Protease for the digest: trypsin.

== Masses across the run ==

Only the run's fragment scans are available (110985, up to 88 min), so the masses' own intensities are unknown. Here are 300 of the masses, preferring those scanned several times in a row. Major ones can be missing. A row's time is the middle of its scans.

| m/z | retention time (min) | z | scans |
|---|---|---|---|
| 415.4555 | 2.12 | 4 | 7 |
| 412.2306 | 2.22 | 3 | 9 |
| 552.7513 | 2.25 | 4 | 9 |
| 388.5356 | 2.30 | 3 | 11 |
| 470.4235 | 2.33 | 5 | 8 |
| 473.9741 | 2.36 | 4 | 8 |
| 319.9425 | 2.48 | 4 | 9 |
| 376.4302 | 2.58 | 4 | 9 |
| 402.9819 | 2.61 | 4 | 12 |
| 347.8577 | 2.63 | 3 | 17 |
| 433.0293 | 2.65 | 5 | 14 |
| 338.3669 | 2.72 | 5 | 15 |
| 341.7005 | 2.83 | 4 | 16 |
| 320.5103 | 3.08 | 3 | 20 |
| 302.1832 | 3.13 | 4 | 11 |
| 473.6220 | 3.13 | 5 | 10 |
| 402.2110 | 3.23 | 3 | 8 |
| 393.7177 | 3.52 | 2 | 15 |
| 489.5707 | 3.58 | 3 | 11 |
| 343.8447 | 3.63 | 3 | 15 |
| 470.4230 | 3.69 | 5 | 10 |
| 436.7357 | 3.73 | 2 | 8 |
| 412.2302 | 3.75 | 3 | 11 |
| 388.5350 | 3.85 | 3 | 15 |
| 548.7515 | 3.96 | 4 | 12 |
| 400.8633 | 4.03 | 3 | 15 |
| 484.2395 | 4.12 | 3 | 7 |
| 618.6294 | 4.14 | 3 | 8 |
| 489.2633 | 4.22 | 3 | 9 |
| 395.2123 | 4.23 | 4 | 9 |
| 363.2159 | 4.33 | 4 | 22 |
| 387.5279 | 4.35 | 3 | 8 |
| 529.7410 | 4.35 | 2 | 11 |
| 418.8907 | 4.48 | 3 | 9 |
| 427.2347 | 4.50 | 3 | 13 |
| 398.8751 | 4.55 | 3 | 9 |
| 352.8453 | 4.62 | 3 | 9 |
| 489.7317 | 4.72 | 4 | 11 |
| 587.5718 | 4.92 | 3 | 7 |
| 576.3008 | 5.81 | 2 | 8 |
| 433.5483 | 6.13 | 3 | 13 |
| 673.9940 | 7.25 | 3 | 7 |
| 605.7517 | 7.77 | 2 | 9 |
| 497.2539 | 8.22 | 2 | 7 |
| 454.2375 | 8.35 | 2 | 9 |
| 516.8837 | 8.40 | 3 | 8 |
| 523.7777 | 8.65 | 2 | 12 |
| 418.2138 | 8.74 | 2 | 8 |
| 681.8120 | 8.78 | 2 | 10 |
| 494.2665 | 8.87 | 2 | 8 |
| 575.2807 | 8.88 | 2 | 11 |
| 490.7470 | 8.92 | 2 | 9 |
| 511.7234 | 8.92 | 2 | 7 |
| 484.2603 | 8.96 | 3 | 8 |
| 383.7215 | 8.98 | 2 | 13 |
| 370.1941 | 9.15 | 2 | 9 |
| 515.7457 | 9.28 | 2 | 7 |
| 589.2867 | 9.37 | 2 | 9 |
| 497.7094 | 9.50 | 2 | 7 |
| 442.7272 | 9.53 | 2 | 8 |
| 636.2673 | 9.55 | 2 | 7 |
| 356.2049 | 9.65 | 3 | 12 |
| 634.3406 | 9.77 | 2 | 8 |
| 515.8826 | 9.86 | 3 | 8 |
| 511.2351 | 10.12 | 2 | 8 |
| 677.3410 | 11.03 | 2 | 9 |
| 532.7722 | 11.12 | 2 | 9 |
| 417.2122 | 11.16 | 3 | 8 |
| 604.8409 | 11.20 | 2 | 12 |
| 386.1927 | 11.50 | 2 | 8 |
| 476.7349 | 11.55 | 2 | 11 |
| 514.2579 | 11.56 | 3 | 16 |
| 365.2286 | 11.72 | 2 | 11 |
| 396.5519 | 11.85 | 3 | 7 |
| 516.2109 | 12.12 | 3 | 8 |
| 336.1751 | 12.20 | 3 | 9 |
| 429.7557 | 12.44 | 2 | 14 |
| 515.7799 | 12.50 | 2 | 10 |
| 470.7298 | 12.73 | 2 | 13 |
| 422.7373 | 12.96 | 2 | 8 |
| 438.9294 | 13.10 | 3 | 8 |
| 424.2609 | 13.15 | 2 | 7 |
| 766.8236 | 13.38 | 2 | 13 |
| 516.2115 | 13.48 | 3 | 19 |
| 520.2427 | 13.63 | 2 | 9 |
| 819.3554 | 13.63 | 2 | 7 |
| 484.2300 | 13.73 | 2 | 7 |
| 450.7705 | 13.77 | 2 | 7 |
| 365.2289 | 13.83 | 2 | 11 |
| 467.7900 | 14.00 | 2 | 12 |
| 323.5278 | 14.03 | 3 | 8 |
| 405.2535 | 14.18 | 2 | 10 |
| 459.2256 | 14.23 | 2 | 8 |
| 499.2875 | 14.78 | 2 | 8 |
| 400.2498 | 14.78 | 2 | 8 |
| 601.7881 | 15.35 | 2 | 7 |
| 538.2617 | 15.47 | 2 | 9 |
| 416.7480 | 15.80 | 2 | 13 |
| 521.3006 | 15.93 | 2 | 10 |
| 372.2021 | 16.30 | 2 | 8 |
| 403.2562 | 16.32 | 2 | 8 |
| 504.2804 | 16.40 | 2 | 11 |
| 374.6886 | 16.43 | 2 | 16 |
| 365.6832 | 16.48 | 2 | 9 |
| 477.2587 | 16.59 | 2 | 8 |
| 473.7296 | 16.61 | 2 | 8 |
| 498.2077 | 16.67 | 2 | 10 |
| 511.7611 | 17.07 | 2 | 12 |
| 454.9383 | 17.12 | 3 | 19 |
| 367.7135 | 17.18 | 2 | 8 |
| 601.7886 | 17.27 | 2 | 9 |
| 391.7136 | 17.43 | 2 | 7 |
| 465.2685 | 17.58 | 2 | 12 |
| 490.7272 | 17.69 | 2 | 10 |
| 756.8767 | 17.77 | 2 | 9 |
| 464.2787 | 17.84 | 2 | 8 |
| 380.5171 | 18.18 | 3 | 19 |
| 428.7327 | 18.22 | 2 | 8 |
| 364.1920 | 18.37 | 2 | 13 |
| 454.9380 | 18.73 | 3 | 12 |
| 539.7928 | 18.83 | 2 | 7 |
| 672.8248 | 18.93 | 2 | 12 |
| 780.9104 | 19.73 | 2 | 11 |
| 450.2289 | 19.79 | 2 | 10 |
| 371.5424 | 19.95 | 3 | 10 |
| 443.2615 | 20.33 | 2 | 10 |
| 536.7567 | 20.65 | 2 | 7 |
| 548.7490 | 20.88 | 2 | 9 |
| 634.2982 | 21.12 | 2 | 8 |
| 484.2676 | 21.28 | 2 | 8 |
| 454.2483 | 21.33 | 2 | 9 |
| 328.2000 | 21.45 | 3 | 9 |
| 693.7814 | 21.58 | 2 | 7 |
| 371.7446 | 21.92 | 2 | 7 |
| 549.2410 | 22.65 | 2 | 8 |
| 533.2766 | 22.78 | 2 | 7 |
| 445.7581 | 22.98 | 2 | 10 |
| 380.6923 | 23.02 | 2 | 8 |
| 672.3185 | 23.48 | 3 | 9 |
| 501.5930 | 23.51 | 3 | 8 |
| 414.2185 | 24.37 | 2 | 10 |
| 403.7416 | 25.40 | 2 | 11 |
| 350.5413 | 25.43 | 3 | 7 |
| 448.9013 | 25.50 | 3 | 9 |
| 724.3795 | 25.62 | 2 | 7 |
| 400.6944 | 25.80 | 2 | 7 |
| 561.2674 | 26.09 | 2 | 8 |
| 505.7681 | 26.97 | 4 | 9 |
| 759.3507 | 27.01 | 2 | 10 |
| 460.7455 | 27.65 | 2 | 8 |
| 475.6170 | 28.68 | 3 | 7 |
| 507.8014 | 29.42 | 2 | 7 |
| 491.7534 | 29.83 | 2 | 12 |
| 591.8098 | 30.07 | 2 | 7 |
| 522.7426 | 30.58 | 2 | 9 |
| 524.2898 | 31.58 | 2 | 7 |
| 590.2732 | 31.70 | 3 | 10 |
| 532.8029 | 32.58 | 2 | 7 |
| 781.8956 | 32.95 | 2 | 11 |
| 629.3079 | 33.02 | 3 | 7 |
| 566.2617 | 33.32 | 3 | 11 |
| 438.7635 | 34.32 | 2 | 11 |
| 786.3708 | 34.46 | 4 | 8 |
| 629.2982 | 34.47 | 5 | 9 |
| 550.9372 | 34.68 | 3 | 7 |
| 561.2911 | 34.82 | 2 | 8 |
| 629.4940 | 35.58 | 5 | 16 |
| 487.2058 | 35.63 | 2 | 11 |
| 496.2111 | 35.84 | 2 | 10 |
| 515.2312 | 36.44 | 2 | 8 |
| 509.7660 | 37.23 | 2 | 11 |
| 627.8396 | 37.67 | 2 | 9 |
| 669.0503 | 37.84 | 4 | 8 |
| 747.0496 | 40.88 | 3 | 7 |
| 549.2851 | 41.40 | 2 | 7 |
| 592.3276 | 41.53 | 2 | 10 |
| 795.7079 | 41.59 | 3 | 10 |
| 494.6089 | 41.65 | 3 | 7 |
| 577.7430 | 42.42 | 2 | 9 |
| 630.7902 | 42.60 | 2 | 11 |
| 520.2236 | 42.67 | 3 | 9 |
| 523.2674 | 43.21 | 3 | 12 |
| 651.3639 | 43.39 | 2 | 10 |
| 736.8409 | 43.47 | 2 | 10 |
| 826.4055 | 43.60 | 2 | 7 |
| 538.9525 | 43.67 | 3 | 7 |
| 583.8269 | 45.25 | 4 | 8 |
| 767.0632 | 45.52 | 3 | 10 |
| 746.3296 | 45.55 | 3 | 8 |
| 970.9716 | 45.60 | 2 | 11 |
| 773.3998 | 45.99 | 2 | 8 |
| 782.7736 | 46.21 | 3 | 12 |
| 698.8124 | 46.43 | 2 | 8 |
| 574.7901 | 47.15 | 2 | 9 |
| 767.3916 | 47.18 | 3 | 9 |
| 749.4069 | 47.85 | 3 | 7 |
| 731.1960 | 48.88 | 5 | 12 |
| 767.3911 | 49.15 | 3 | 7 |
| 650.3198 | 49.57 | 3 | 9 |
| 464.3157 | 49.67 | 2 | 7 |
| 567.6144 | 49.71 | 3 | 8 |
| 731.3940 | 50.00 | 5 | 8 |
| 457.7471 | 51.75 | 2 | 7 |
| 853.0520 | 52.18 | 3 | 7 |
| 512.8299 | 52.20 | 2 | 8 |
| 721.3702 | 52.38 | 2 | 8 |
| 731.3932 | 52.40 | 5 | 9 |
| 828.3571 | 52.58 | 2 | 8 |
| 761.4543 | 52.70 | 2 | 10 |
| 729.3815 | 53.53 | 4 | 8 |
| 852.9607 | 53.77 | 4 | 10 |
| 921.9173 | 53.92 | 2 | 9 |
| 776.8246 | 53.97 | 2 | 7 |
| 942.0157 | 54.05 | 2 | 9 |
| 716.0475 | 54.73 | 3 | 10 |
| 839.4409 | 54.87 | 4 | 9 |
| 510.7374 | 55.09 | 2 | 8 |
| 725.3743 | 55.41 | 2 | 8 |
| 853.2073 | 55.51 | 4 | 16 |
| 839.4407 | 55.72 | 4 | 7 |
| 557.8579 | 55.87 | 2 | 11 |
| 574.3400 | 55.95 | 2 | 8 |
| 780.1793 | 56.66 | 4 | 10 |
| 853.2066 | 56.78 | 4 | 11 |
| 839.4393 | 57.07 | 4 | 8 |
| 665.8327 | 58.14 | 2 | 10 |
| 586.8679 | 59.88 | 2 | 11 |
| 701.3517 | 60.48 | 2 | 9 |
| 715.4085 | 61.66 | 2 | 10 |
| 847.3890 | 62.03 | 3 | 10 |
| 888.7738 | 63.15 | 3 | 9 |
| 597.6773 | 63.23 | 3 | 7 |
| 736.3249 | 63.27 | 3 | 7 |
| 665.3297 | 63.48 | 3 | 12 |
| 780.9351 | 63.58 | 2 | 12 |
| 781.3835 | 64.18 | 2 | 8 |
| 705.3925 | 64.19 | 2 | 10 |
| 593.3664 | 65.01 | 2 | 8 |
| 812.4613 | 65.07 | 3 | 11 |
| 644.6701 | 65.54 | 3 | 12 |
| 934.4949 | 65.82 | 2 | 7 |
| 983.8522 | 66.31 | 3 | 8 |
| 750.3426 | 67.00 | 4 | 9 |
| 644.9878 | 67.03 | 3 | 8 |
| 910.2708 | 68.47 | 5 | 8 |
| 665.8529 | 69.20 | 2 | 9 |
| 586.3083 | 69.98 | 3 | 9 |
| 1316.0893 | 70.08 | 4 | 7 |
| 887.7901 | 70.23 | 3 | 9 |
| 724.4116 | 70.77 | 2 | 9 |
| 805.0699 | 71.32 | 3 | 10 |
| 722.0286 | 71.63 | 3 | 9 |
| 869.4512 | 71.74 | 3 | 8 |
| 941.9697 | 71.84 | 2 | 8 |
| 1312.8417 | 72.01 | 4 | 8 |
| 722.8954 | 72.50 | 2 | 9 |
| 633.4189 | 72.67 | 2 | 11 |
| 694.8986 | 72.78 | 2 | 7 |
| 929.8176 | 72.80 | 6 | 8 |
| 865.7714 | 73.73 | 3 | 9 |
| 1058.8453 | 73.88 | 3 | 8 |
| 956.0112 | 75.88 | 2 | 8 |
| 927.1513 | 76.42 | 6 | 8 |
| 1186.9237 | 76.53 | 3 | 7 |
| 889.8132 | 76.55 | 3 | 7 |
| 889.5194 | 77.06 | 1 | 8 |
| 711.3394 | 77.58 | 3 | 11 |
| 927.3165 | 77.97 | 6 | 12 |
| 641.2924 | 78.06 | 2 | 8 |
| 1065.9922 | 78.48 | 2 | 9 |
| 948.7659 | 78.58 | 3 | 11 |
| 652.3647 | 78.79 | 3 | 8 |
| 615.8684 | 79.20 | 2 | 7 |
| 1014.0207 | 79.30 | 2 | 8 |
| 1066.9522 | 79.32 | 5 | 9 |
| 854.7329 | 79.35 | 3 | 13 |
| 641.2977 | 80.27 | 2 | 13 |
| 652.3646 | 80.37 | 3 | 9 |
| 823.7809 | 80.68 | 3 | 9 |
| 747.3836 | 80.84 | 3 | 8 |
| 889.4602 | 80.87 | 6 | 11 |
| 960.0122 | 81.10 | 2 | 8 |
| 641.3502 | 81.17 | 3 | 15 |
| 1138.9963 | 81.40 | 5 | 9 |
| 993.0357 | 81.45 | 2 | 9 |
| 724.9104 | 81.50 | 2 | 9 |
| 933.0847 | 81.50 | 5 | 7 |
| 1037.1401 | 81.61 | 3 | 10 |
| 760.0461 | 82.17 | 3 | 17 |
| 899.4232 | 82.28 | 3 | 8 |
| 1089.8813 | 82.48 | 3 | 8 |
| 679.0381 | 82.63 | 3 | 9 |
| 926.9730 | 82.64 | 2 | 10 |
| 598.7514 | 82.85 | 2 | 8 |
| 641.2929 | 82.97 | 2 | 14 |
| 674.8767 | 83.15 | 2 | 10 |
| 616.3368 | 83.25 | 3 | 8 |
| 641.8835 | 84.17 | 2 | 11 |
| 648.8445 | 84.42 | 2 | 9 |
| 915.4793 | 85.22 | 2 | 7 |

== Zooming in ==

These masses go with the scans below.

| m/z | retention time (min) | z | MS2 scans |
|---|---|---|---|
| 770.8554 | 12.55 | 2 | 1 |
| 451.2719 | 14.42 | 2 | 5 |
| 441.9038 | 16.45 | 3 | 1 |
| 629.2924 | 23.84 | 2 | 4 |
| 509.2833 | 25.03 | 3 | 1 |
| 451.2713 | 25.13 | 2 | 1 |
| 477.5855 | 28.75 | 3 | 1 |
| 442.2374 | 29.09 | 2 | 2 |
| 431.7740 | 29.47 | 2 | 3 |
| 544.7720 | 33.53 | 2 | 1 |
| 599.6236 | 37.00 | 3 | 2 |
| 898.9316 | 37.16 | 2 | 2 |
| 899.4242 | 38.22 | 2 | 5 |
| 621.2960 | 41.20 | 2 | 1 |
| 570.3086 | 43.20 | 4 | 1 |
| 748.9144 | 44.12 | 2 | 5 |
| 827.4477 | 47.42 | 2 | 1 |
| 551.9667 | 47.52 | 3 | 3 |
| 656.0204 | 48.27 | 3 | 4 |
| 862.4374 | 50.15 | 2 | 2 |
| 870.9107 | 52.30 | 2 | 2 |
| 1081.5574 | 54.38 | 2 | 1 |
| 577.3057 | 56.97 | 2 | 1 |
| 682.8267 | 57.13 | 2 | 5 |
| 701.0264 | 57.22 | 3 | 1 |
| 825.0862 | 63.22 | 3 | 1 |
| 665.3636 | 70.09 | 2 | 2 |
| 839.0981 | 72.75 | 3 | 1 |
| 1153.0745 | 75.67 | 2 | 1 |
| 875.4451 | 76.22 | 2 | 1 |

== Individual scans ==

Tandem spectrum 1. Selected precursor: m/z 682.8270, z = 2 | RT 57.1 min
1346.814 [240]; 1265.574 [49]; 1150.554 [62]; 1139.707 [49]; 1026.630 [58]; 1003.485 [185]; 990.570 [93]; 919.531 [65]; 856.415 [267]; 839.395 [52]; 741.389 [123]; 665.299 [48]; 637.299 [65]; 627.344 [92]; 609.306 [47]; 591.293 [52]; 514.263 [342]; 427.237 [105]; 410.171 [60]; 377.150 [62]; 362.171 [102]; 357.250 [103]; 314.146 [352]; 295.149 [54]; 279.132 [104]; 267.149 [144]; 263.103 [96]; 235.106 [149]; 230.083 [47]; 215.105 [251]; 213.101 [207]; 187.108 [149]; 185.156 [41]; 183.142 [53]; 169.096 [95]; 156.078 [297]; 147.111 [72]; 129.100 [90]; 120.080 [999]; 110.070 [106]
Assignment: VDFFDNISITGH (99%)
Fragment annotation:
156.078 y1+
213.101 y2+
314.146 y3+
514.263 y5+
627.344 y6+
741.389 y7+
856.415 y8+
1003.485 y9+
1150.554 y10+
1265.574 y11+
215.105 b2+
362.171 b3+
839.395 y8-NH3+
187.108 a2+
235.106 internal DF-CO
263.103 internal DF
410.171 internal DFF
110.070 imm H
120.080 imm F

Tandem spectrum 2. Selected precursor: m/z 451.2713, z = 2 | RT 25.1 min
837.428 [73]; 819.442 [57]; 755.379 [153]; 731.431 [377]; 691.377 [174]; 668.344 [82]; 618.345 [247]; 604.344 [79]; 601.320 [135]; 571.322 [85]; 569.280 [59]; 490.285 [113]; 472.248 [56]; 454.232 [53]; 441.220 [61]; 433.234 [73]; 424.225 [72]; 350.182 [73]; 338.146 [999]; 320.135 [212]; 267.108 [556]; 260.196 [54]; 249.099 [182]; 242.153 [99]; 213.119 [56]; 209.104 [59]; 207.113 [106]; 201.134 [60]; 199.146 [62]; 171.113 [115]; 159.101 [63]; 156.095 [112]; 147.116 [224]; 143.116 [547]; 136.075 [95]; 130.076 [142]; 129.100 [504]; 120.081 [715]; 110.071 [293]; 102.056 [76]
Assignment: GLLQETIK (99%)
Fragment annotation:
147.116 y1+
260.196 y2+
490.285 y4+
618.345 y5+
731.431 y6+
171.113 b2+
129.100 y1-H2O+
601.320 y5-NH3+
143.116 a2+
102.056 imm E

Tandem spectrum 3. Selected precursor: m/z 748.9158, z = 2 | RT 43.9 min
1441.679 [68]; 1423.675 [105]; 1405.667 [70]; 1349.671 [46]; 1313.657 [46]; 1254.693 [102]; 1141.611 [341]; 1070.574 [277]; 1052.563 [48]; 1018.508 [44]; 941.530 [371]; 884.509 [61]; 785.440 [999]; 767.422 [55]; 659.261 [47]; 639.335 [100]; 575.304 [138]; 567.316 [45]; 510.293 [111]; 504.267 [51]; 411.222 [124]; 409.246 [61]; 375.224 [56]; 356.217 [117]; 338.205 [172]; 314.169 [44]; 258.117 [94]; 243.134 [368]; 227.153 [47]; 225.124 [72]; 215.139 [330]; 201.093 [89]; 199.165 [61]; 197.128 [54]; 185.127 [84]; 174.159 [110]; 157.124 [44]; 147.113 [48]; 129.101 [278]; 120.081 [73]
Assignment: ELLAEGVPIAEVEK (99%)
Fragment annotation:
147.113 y1+
375.224 y3+
504.267 y4+
575.304 y5+
785.440 y7+
884.509 y8+
941.530 y9+
1070.574 y10+
1141.611 y11+
1254.693 y12+
243.134 b2+
356.217 b3+
129.101 y1-H2O+
1052.563 y10-H2O+
225.124 b2-H2O+
338.205 b3-H2O+
409.246 b4-H2O+
215.139 a2+
185.127 internal LA
197.128 internal VP
314.169 internal LAE
411.222 internal PIAE
510.293 internal PIAEV
639.335 internal PIAEVE

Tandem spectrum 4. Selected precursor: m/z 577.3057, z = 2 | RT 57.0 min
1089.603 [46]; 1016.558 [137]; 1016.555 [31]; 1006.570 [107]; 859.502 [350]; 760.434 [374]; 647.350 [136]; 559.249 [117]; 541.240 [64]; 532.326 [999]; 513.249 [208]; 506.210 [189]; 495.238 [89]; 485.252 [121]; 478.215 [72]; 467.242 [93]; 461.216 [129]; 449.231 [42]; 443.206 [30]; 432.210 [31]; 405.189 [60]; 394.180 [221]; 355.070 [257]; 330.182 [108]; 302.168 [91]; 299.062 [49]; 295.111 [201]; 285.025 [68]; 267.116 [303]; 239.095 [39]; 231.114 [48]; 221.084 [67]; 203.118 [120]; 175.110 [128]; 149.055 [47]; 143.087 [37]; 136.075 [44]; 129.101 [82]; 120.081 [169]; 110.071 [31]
Assignment: M(ox)FVLDPIFR (99%)
Fragment annotation:
532.326 y4+
647.350 y5+
760.434 y6+
859.502 y7+
1006.570 y8+
295.111 b2+
394.180 b3+
231.114 b2-CH4SO+
330.182 b3-CH4SO+
267.116 a2+
120.081 imm F

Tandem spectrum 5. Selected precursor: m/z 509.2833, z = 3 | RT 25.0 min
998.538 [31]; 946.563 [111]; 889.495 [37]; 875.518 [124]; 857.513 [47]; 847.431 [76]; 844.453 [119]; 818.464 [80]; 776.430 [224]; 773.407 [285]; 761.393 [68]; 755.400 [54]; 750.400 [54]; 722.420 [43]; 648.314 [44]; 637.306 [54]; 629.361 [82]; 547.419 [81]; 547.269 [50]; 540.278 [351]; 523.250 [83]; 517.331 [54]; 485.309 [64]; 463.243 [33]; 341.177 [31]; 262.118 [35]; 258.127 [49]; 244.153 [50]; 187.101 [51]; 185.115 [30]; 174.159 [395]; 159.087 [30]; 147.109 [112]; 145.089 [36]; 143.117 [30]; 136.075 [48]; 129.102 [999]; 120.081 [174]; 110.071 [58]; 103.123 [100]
Assignment: KPAENPIFGSPLQK (90%)
Fragment annotation:
485.309 y4+
629.361 y6+
776.430 y7+
540.278 b5+
129.102 y1-H2O+
523.250 b5-NH3+
120.081 imm F

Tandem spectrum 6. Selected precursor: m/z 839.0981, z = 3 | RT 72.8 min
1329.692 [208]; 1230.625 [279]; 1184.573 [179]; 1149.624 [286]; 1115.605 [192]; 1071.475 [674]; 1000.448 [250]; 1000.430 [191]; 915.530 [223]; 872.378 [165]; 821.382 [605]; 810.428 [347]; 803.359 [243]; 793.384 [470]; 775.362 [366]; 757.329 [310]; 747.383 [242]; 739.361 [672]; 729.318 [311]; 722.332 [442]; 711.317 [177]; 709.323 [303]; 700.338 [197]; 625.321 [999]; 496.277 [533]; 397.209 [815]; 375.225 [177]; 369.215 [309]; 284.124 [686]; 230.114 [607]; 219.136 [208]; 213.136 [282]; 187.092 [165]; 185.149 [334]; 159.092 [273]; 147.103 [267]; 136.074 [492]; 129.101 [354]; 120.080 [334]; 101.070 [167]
Assignment: VEHVEDYQAIVDAEWQIILDK with an M+2 precursor (90%)
Fragment annotation:
375.225 y3+
915.530 y7+
1115.605 y9+
1230.625 y10+
1329.692 y11+
709.323 b6+
872.378 b7+
1000.430 b8+
1071.475 b9+
1184.573 b10+
129.101 y1-H2O+
101.070 imm Q
136.074 imm Y
159.092 imm W

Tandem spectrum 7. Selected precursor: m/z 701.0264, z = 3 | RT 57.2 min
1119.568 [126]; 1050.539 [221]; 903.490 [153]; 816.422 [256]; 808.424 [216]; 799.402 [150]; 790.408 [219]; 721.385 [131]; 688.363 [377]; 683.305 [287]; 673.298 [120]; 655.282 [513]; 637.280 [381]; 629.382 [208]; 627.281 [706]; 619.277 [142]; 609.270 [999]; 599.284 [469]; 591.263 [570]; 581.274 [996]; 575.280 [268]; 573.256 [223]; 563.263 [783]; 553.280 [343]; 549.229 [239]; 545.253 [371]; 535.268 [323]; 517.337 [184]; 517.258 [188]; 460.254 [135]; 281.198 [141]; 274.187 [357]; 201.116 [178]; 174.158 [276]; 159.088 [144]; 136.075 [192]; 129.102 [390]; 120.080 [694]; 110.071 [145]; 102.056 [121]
Assignment: ELIHDLSIESFQLDADVR with an M+1 precursor (90%)
Fragment annotation:
274.187 y2+
460.254 y4+
575.280 y5+
688.363 y6+
816.422 y7+
721.385 b6+
808.424 b7+
1050.539 b9+
799.402 y7-NH3+
517.258 y9-NH3++
581.274 y10-H2O++
790.408 b7-H2O+
903.490 b8-H2O+
1119.568 b10-H2O+
102.056 a1+
110.071 imm H
120.080 imm F

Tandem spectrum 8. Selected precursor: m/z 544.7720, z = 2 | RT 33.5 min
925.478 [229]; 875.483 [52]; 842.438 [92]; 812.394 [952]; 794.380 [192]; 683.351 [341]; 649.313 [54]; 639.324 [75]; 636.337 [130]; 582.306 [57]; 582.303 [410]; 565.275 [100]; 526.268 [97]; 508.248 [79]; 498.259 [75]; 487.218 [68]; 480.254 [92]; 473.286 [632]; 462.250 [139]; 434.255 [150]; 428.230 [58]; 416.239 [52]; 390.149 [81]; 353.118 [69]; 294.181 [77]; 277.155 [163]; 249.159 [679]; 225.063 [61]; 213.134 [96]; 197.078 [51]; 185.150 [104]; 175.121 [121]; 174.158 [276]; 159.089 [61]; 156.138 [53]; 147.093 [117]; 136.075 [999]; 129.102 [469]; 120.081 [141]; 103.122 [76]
Assignment: YLETPYFR (99%)
Fragment annotation:
175.121 y1+
582.303 y4+
683.351 y5+
812.394 y6+
925.478 y7+
277.155 b2+
565.275 y4-NH3+
794.380 y6-H2O+
249.159 a2+
120.081 imm F
136.075 imm Y

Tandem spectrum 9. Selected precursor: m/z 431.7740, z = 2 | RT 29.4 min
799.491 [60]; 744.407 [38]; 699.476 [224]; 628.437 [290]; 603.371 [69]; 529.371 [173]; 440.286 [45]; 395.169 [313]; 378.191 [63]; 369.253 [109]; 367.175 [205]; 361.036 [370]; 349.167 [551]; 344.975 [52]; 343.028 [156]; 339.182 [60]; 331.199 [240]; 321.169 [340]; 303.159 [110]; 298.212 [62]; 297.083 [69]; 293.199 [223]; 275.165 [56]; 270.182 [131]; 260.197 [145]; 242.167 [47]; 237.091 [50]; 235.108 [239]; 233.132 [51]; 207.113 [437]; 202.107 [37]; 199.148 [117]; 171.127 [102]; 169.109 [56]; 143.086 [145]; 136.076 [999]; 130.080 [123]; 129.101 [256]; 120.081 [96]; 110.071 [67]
Assignment: YAVVVALK (98%)
Fragment annotation:
260.197 y2+
529.371 y5+
628.437 y6+
699.476 y7+
235.108 b2+
129.101 y1-H2O+
207.113 a2+
270.182 internal AVV
298.212 internal VVV
136.076 imm Y

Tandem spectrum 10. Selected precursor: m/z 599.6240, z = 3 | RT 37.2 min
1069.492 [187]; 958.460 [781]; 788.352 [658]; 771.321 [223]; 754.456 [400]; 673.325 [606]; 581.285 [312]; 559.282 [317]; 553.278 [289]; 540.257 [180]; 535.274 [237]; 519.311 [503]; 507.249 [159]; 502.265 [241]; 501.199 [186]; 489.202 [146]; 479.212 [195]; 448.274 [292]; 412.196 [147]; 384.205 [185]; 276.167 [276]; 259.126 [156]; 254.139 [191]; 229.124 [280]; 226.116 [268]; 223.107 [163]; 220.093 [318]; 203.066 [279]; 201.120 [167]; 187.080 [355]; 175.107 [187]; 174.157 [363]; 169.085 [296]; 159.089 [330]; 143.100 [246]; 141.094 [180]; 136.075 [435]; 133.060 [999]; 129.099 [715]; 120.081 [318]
Assignment: EGIPAGWQGLDNGPETR (90%)
Fragment annotation:
276.167 y2+
502.265 y4+
559.282 y5+
673.325 y6+
788.352 y7+
958.460 y9+
771.321 y7-NH3+
1069.492 y10-NH3+
412.196 internal PAGW
540.257 internal PAGWQ
159.089 imm W

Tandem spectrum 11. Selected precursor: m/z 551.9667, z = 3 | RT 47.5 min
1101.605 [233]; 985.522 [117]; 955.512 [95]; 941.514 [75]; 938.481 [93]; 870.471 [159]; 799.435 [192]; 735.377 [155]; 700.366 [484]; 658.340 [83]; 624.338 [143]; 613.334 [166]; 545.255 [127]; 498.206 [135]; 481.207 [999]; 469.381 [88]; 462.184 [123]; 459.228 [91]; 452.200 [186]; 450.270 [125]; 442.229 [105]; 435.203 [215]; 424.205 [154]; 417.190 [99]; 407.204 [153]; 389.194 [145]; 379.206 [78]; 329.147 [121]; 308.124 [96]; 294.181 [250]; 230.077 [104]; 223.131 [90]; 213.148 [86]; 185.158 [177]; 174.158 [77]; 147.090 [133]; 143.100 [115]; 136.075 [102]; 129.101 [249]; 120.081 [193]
Assignment: IVNDVTAAAVSYGVFK (99%)
Fragment annotation:
294.181 y2+
450.270 y4+
613.334 y5+
700.366 y6+
799.435 y7+
870.471 y8+
941.514 y9+
442.229 b4+
129.101 y1-H2O+
624.338 b6-H2O+
308.124 internal SYG
329.147 internal VND
120.081 imm F
136.075 imm Y

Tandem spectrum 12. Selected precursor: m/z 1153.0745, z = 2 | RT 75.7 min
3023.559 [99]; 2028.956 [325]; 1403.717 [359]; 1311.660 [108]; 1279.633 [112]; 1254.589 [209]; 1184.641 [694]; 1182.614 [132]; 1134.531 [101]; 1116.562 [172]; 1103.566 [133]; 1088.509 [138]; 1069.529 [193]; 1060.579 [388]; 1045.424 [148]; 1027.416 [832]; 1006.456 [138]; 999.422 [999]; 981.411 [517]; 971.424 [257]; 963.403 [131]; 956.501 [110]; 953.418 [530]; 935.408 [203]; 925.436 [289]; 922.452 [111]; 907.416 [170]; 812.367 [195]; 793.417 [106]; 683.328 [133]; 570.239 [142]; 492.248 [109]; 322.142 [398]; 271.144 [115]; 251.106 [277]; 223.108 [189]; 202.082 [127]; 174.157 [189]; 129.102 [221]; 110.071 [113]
Assignment: KFPEFSQEELFETIEQFR with an M+1 precursor (90%)
Fragment annotation:
793.417 y6+
922.452 y7+
1069.529 y8+
1182.614 y9+
1311.660 y10+
2028.956 y16+
1088.509 y17++
1006.456 y16-NH3++
683.328 b11-NH3++

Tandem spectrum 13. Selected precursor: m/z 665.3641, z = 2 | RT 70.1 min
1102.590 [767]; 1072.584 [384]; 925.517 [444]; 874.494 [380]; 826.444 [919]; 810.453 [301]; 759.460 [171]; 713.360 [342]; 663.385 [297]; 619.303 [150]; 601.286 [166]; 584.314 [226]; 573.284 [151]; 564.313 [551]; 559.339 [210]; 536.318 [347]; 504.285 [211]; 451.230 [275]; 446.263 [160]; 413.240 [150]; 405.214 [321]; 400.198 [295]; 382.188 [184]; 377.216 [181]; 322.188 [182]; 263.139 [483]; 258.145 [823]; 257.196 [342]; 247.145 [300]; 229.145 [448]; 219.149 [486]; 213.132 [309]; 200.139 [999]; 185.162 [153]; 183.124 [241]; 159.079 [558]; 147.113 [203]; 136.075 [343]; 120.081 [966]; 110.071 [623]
Assignment: TGVFVIEALHPF (99%)
Fragment annotation:
263.139 y2+
400.198 y3+
584.314 y5+
713.360 y6+
826.444 y7+
925.517 y8+
1072.584 y9+
159.079 b2+
258.145 b3+
405.214 b4+
504.285 b5+
382.188 y3-H2O+
377.216 a4+
219.149 internal VF-CO
247.145 internal VF
322.188 internal ALH
413.240 internal VIEA
451.230 internal EALH
110.071 imm H
120.081 imm F

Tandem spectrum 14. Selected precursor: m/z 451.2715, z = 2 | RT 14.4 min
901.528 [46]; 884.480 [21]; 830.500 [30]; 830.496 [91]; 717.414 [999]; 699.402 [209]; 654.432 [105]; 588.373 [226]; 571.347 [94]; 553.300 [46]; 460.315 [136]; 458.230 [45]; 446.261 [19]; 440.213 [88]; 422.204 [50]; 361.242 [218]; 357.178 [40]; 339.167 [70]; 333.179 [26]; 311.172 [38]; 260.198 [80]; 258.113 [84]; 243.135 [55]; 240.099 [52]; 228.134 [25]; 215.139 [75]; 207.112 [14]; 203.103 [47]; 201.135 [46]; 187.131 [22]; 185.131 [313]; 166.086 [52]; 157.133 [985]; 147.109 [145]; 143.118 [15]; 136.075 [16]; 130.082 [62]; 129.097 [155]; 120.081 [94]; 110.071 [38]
Assignment: ALEQVTLK (99%)
Fragment annotation:
260.198 y2+
361.242 y3+
460.315 y4+
588.373 y5+
717.414 y6+
830.500 y7+
185.131 b2+
571.347 y5-NH3+
699.402 y6-H2O+
157.133 a2+
215.139 internal TL
228.134 internal QV
243.135 internal LE
339.167 internal EQV-H2O
357.178 internal EQV
458.230 internal EQVT

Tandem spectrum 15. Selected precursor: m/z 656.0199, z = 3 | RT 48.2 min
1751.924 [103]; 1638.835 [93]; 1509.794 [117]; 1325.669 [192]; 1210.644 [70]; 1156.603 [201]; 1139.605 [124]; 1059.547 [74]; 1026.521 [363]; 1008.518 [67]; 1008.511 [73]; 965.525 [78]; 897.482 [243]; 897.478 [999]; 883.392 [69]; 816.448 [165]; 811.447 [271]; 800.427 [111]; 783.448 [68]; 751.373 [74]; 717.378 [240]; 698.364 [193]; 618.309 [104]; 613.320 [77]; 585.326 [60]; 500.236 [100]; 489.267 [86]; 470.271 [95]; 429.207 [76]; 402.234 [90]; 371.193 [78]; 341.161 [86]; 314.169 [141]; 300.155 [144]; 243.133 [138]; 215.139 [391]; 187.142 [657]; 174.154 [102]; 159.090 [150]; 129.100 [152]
Assignment: TLLEAIDAIEPPSRPTDK (99%)
Fragment annotation:
800.427 y7+
897.478 y8+
1026.521 y9+
1139.605 y10+
1210.644 y11+
1325.669 y12+
1509.794 y14+
1638.835 y15+
1751.924 y16+
215.139 b2+
1008.511 y9-H2O+
187.142 a2+
243.133 internal LE
300.155 internal AID
314.169 internal LEA
371.193 internal AIDA

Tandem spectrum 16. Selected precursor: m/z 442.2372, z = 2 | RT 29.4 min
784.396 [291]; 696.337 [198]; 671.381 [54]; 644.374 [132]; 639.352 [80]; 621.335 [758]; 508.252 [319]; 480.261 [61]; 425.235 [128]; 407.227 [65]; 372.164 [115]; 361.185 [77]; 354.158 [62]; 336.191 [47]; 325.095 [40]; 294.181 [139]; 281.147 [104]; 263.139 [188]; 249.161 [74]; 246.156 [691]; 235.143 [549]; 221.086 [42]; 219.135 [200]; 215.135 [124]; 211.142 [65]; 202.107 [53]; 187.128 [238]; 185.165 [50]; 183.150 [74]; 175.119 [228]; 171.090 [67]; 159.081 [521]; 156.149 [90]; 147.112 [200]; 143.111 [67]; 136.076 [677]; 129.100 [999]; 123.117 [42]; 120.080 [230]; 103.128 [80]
Assignment: VYIFDAR (50%) / VYLFDAR (50%)
The sequence fits with Ile and with Leu.
Fragment annotation for the first candidate:
175.119 y1+
246.156 y2+
361.185 y3+
508.252 y4+
621.335 y5+
784.396 y6+
263.139 b2+
235.143 a2+
120.080 imm F
136.076 imm Y

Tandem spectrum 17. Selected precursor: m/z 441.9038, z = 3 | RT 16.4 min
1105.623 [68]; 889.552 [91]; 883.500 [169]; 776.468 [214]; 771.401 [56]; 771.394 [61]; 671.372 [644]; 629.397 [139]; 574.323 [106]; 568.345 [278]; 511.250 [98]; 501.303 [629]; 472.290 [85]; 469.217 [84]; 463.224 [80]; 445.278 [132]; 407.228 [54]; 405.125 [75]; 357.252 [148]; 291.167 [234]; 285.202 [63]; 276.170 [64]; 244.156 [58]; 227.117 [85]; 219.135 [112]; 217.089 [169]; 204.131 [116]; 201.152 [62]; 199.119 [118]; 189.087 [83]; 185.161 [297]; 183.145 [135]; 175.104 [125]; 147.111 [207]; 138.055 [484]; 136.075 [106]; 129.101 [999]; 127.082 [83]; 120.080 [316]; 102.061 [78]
Assignment: AM(ox)SEIFKPISGK (99%)
Fragment annotation:
147.111 y1+
204.131 y2+
291.167 y3+
501.303 y5+
629.397 y6+
776.468 y7+
889.552 y8+
445.278 y8++
1105.623 y10+
129.101 y1-H2O+
120.080 imm F

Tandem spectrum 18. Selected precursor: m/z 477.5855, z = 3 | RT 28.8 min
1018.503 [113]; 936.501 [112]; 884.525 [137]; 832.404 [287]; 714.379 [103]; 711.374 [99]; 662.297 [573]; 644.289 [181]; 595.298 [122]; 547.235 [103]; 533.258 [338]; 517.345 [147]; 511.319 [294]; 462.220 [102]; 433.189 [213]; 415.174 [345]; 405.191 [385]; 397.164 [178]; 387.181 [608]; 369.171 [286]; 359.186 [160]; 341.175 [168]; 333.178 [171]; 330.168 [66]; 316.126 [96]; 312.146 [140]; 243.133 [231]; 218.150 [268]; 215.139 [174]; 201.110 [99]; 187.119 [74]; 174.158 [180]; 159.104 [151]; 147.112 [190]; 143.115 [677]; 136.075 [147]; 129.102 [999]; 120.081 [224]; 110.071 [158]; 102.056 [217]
Assignment: AVLESVGIEAEDAK (99%)
Fragment annotation:
147.112 y1+
218.150 y2+
333.178 y3+
462.220 y4+
533.258 y5+
662.297 y6+
832.404 y8+
1018.503 y10+
129.102 y1-H2O+
644.289 y6-H2O+
143.115 a2+
330.168 internal LES
102.056 imm E

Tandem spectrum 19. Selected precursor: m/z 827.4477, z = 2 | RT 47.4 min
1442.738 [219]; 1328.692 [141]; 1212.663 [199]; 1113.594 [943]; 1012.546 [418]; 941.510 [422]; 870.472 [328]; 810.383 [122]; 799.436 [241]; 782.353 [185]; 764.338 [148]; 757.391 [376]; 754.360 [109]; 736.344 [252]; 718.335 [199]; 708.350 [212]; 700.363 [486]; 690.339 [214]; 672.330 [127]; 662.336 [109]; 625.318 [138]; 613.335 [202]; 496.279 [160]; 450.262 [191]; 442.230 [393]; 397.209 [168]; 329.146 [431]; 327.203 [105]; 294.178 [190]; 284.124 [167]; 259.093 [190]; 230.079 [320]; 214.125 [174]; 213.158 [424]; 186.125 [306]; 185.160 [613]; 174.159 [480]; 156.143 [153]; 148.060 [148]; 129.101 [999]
Same neutral mass as scan 11, at another charge and at about the same time. Shared peaks include that scan's b4+, y2+, y5+, y6+, y7+, y8+ and y9+.
Assignment: IVNDVTAAAVSYGVFK (99%)
Fragment annotation:
294.178 y2+
613.335 y5+
700.363 y6+
799.436 y7+
870.472 y8+
941.510 y9+
1012.546 y10+
1113.594 y11+
1212.663 y12+
213.158 b2+
327.203 b3+
442.230 b4+
129.101 y1-H2O+
625.318 b6-NH3+
230.079 internal ND
329.146 internal VND

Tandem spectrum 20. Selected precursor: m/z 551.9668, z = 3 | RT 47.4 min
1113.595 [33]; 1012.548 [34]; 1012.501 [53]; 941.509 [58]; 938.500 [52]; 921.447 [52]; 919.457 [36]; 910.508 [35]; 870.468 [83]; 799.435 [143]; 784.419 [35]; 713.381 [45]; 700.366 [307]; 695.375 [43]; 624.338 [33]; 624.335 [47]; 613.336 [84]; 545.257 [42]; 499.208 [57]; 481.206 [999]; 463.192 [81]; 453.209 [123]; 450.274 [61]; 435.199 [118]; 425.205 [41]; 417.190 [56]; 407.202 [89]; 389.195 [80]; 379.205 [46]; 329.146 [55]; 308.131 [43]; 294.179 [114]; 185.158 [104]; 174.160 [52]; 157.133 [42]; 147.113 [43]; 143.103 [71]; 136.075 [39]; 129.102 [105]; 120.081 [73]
Same precursor as scan 11 and at about the same time. The peaks in common include scan 11's y2+, y4+, y5+, y6+, y7+, y8+ and y9+.
Assignment: IVNDVTAAAVSYGVFK (99%)
Fragment annotation:
147.113 y1+
294.179 y2+
450.274 y4+
613.336 y5+
700.366 y6+
799.435 y7+
870.468 y8+
941.509 y9+
1012.548 y10+
1113.595 y11+
713.381 b7+
784.419 b8+
129.102 y1-H2O+
425.205 b4-NH3+
624.335 b6-H2O+
695.375 b7-H2O+
329.146 internal VND
120.081 imm F
136.075 imm Y

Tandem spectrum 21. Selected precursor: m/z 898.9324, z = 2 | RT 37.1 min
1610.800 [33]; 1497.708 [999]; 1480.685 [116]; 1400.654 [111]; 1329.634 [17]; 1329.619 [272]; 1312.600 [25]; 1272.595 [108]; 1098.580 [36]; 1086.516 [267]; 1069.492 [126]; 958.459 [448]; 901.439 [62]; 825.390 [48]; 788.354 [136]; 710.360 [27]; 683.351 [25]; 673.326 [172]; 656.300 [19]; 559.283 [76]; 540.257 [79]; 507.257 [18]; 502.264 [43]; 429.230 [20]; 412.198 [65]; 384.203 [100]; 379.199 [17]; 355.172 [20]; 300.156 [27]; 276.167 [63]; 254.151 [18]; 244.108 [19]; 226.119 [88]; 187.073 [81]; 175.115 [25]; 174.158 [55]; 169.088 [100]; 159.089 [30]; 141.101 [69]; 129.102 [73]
The same neutral mass as scan 10, at another charge and at about the same time. Shared peaks include that scan's y2+, y4+, y5+, y6+, y7+ and y9+.
Assignment: EGIPAGWQGLDNGPETR (99%)
Fragment annotation:
276.167 y2+
502.264 y4+
559.283 y5+
673.326 y6+
788.354 y7+
901.439 y8+
958.459 y9+
1086.516 y10+
1272.595 y11+
1329.619 y12+
1400.654 y13+
1497.708 y14+
1610.800 y15+
187.073 b2+
300.156 b3+
656.300 y6-NH3+
1069.492 y10-NH3+
1312.600 y12-NH3+
1480.685 y14-NH3+
379.199 b4-H2O+
507.257 b6-H2O+
226.119 internal PAG
244.108 internal GW
412.198 internal PAGW
540.257 internal PAGWQ
159.089 imm W

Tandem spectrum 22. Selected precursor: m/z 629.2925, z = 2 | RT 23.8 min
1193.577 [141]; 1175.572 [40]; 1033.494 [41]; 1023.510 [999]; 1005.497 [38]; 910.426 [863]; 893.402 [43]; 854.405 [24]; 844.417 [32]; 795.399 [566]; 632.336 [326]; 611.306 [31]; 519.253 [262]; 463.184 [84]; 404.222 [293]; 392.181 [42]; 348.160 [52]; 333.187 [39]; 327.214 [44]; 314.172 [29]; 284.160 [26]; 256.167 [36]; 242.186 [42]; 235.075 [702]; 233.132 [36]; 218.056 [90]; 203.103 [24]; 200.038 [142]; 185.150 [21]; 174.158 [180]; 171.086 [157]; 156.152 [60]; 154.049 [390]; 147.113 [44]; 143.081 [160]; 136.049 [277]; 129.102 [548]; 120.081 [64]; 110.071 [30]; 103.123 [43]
Assignment: SM(ox)IDYLDATGR (99%)
Fragment annotation:
333.187 y3+
404.222 y4+
519.253 y5+
632.336 y6+
795.399 y7+
910.426 y8+
1023.510 y9+
235.075 b2+
348.160 b3+
463.184 b4+
893.402 y8-NH3+
1005.497 y9-H2O+
284.160 b3-CH4SO+
392.181 internal IDY

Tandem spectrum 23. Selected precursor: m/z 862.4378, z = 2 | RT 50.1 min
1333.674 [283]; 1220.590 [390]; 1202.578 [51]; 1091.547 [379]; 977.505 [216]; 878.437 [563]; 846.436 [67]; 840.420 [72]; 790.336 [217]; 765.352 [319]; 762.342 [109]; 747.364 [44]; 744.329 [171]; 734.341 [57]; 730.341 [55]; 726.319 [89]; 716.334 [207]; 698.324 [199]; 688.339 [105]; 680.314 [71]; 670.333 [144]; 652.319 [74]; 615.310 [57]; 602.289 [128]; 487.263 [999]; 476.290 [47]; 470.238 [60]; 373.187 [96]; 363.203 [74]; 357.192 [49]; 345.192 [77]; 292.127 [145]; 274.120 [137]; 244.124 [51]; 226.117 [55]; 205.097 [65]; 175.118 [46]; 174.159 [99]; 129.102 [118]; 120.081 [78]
Assignment: FGSVLENVIYDPNTR (99%)
Fragment annotation:
175.118 y1+
487.263 y4+
602.289 y5+
765.352 y6+
878.437 y7+
977.505 y8+
1091.547 y9+
1220.590 y10+
1333.674 y11+
205.097 b2+
292.127 b3+
747.364 b7+
846.436 b8+
470.238 y4-NH3+
1202.578 y10-H2O+
274.120 b3-H2O+
373.187 b4-H2O+
615.310 b6-H2O+
730.341 b7-NH3+
120.081 imm F

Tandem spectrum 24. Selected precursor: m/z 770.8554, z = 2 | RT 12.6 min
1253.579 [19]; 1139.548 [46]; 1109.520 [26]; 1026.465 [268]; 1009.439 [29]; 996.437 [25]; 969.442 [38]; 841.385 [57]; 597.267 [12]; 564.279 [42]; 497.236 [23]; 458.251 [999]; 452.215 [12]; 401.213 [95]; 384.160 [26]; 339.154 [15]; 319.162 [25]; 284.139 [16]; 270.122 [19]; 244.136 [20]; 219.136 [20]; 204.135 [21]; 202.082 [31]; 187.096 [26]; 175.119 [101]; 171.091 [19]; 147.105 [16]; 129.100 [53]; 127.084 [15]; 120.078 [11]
Assignment: EASNIGQNYYPER (99%)
Fragment annotation:
175.119 y1+
401.213 y3+
564.279 y4+
841.385 y6+
969.442 y7+
1026.465 y8+
1139.548 y9+
1009.439 y8-NH3+
497.236 b5-H2O+

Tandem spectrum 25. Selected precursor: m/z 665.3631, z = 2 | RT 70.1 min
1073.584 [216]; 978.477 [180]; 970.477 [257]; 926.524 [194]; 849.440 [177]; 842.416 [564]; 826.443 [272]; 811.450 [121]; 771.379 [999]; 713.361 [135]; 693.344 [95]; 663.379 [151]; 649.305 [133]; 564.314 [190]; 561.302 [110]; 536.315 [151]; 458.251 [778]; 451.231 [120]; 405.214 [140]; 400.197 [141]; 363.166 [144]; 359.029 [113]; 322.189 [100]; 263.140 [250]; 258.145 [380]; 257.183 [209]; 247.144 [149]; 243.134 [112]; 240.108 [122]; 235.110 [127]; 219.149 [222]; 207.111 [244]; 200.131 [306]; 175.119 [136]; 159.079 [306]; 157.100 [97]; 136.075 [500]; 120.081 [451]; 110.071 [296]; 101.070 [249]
Same precursor as scan 13 and at about the same time. Recurring here: scan 13's b2+, b3+, b4+, y2+, y3+, y6+ and y7+.
Assignment: TGVFVIEALHPF (99%)
Fragment annotation:
263.140 y2+
400.197 y3+
713.361 y6+
826.443 y7+
159.079 b2+
258.145 b3+
405.214 b4+
322.189 internal ALH
451.231 internal EALH
110.071 imm H
120.081 imm F

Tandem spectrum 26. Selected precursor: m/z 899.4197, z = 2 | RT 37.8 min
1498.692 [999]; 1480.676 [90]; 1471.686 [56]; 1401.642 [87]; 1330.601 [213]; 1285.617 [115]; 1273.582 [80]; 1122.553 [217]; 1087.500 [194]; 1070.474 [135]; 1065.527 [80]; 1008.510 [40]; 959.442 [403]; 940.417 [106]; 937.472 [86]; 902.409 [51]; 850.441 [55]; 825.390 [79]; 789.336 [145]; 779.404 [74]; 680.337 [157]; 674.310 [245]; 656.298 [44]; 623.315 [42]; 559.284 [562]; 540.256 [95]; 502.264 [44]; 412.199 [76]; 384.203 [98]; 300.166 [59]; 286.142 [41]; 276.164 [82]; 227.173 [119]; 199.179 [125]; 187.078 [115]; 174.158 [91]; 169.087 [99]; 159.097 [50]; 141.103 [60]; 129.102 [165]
Relative to scan 21, the neutral mass is about 0.97 Da heavier. Recurring here: scan 21's y2+, y4+ and y5+. Moved by the same mass: that scan's y6+ to 674.310, y7+ to 789.336, y9+ to 959.442, y10+ to 1087.500, y11+ to 1273.582.
Assignment: EGIPAGWQGLDN(deam)GPETR (99%)
Fragment annotation:
276.164 y2+
502.264 y4+
559.284 y5+
674.310 y6+
789.336 y7+
959.442 y9+
1087.500 y10+
1273.582 y11+
1330.601 y12+
1401.642 y13+
1498.692 y14+
656.298 y6-H2O+
1070.474 y10-NH3+
1480.676 y14-H2O+
286.142 internal GLD
412.199 internal PAGW
540.256 internal PAGWQ

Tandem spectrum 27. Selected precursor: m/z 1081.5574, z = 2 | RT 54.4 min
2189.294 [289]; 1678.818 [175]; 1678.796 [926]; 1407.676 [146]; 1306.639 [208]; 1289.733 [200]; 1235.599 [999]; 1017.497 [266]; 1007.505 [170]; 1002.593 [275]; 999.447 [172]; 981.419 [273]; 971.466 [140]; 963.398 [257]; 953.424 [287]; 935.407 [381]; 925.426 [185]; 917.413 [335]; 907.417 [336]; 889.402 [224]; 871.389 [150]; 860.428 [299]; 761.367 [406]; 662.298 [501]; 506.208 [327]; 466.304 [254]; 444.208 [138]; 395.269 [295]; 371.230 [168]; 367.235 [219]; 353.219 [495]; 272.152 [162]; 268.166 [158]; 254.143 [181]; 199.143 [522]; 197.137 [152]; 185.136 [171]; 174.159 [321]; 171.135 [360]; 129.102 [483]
Assignment: VVITAPSSTAPMFVVGVN(deam)EDK (90%)
Fragment annotation:
506.208 y4+
662.298 y6+
761.367 y7+
860.428 y8+
1007.505 y9+
1235.599 y11+
1306.639 y12+
1407.676 y13+
1678.796 y16+
199.143 b2+
129.102 y1-H2O+
395.269 b4-H2O+
466.304 b5-H2O+
444.208 internal PSSTA

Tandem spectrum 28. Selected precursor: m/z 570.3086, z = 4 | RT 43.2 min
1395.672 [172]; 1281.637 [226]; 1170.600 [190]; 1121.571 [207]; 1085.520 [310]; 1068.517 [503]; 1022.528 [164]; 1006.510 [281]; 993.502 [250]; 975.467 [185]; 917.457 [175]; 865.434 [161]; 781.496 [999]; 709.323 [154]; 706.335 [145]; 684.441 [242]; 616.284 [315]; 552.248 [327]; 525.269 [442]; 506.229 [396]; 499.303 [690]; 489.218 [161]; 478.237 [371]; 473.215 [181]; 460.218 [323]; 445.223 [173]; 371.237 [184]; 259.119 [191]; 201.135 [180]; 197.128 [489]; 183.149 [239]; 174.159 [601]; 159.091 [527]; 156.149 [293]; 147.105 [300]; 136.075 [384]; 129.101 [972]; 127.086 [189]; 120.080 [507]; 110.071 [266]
Assignment: VFEHLHATAFQNTPLSLPVR with an M+1 precursor (90%)
Fragment annotation:
371.237 y3+
684.441 y6+
781.496 y7+
1006.510 b9+
1281.637 b11+
1395.672 b12+
917.457 b8-H2O+
993.502 b18-H2O++
110.071 imm H
120.080 imm F

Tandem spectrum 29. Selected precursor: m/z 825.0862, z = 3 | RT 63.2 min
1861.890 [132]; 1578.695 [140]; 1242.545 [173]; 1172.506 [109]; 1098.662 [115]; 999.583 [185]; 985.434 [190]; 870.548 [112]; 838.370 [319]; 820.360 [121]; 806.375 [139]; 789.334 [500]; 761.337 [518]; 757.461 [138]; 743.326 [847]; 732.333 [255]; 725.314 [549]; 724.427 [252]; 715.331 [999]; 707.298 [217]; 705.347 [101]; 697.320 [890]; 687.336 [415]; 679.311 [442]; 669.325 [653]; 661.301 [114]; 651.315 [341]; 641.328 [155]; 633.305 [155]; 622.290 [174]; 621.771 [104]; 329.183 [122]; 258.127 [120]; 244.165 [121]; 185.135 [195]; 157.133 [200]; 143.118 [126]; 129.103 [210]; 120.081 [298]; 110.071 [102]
Assignment: HQQEDSLFQEMVEISQAVKPK with an M+2 precursor (90%)
Fragment annotation:
244.165 y2+
757.461 y7+
870.548 y8+
999.583 y9+
1098.662 y10+
838.370 b7+
985.434 b8+
1242.545 b10+
621.771 b10++
129.103 y1-H2O+
820.360 b7-H2O+
110.071 imm H
120.081 imm F

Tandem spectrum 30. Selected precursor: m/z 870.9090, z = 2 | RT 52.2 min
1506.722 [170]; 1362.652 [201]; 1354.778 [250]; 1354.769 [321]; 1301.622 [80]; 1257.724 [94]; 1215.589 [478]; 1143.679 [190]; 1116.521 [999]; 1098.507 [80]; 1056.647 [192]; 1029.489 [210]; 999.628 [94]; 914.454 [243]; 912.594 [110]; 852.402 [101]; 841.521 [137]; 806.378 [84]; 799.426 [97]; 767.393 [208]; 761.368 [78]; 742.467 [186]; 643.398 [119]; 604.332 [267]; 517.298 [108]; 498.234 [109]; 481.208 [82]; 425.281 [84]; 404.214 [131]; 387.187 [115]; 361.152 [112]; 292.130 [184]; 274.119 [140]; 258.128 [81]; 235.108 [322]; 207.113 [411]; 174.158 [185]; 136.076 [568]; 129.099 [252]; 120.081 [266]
Assignment: YAGSFVSDFYSLQEK (99%)
Fragment annotation:
404.214 y3+
517.298 y4+
604.332 y5+
767.393 y6+
914.454 y7+
1029.489 y8+
1116.521 y9+
1215.589 y10+
1362.652 y11+
1506.722 y13+
235.108 b2+
292.130 b3+
387.187 y3-NH3+
1098.507 y9-H2O+
274.119 b3-H2O+
361.152 b4-H2O+
207.113 a2+
120.081 imm F
136.076 imm Y

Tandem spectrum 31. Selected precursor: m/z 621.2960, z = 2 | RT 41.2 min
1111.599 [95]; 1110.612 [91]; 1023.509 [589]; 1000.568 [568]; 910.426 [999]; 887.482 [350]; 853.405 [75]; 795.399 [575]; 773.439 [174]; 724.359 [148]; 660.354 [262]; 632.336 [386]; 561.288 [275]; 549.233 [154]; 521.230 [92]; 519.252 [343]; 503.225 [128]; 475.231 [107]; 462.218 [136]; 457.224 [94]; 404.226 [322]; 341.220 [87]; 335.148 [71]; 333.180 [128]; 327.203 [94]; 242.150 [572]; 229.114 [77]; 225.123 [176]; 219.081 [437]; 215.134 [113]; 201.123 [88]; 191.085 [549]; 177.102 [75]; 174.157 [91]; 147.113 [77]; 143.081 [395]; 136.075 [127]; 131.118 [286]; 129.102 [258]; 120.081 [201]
Compared with scan 22, the neutral mass is about 15.99 Da lighter. Recurring here: that scan's y4+, y5+, y6+, y7+, y8+ and y9+. Shifted by that mass: that scan's b2+ to 219.081.
Assignment: SMIDYLDATGR (99%)
Fragment annotation:
404.226 y4+
519.252 y5+
632.336 y6+
795.399 y7+
910.426 y8+
1023.509 y9+
219.081 b2+
191.085 a2+
136.075 imm Y
Probable co-eluting peptide: LQINLVVEDAK/2 at m/z 621.36, with y1+ 147.113, b2+ 242.150, y3+ 333.180, y4+ 462.218, y5+ 561.288, y6+ 660.354, y7+ 773.439, y8+ 887.482, y9+ 1000.568

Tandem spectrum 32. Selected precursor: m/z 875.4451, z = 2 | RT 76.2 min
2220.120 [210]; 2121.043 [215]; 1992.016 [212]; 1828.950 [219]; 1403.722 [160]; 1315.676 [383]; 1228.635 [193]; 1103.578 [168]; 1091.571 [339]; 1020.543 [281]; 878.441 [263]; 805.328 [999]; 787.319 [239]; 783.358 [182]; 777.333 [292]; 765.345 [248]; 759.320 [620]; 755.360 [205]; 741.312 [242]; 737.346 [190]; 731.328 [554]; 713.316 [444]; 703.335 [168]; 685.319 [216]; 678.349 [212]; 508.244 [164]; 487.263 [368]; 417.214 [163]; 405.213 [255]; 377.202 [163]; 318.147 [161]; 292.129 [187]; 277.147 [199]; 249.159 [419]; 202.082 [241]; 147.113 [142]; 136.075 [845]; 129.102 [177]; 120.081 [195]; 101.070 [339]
Assignment: (+26)-FGSVLENVIYDPNTR (40%)
Fragment annotation:
487.263 y4+
765.345 y6+
878.441 y7+
318.147 b3+
417.214 b4+
1315.676 y11-H2O+
755.360 b7-H2O+
120.081 imm F
136.075 imm Y

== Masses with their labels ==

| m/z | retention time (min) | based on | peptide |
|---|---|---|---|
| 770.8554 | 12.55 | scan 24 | EASNIGQNYYPER |
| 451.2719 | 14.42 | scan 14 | ALEQVTLK |
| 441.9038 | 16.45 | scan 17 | AM(ox)SEIFKPISGK |
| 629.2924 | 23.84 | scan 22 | SM(ox)IDYLDATGR |
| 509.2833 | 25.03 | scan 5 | KPAENPIFGSPLQK |
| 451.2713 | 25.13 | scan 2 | GLLQETIK |
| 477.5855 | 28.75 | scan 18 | AVLESVGIEAEDAK |
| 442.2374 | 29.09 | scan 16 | VYIFDAR (I or L uncertain) |
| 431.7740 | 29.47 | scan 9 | YAVVVALK |
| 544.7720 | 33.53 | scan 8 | YLETPYFR |
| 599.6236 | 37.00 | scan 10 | EGIPAGWQGLDNGPETR |
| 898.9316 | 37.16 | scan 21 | EGIPAGWQGLDNGPETR |
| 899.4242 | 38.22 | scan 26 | EGIPAGWQGLDN(deam)GPETR |
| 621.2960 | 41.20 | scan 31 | SMIDYLDATGR |
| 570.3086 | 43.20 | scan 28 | VFEHLHATAFQNTPLSLPVR with an M+1 precursor |
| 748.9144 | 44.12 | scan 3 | ELLAEGVPIAEVEK |
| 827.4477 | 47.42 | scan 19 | IVNDVTAAAVSYGVFK |
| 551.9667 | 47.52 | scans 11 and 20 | IVNDVTAAAVSYGVFK |
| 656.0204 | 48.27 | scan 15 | TLLEAIDAIEPPSRPTDK |
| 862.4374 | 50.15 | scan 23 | FGSVLENVIYDPNTR |
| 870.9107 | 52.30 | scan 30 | YAGSFVSDFYSLQEK |
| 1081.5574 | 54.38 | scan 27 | VVITAPSSTAPMFVVGVN(deam)EDK |
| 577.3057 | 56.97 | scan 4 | M(ox)FVLDPIFR |
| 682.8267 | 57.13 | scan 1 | VDFFDNISITGH |
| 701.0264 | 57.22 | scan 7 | ELIHDLSIESFQLDADVR with an M+1 precursor |
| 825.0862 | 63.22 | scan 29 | HQQEDSLFQEMVEISQAVKPK with an M+2 precursor |
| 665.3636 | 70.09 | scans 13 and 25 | TGVFVIEALHPF |
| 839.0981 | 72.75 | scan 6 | VEHVEDYQAIVDAEWQIILDK with an M+2 precursor |
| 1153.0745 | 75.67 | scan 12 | KFPEFSQEELFETIEQFR with an M+1 precursor |
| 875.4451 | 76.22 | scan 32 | (+26)-FGSVLENVIYDPNTR (only a guess) |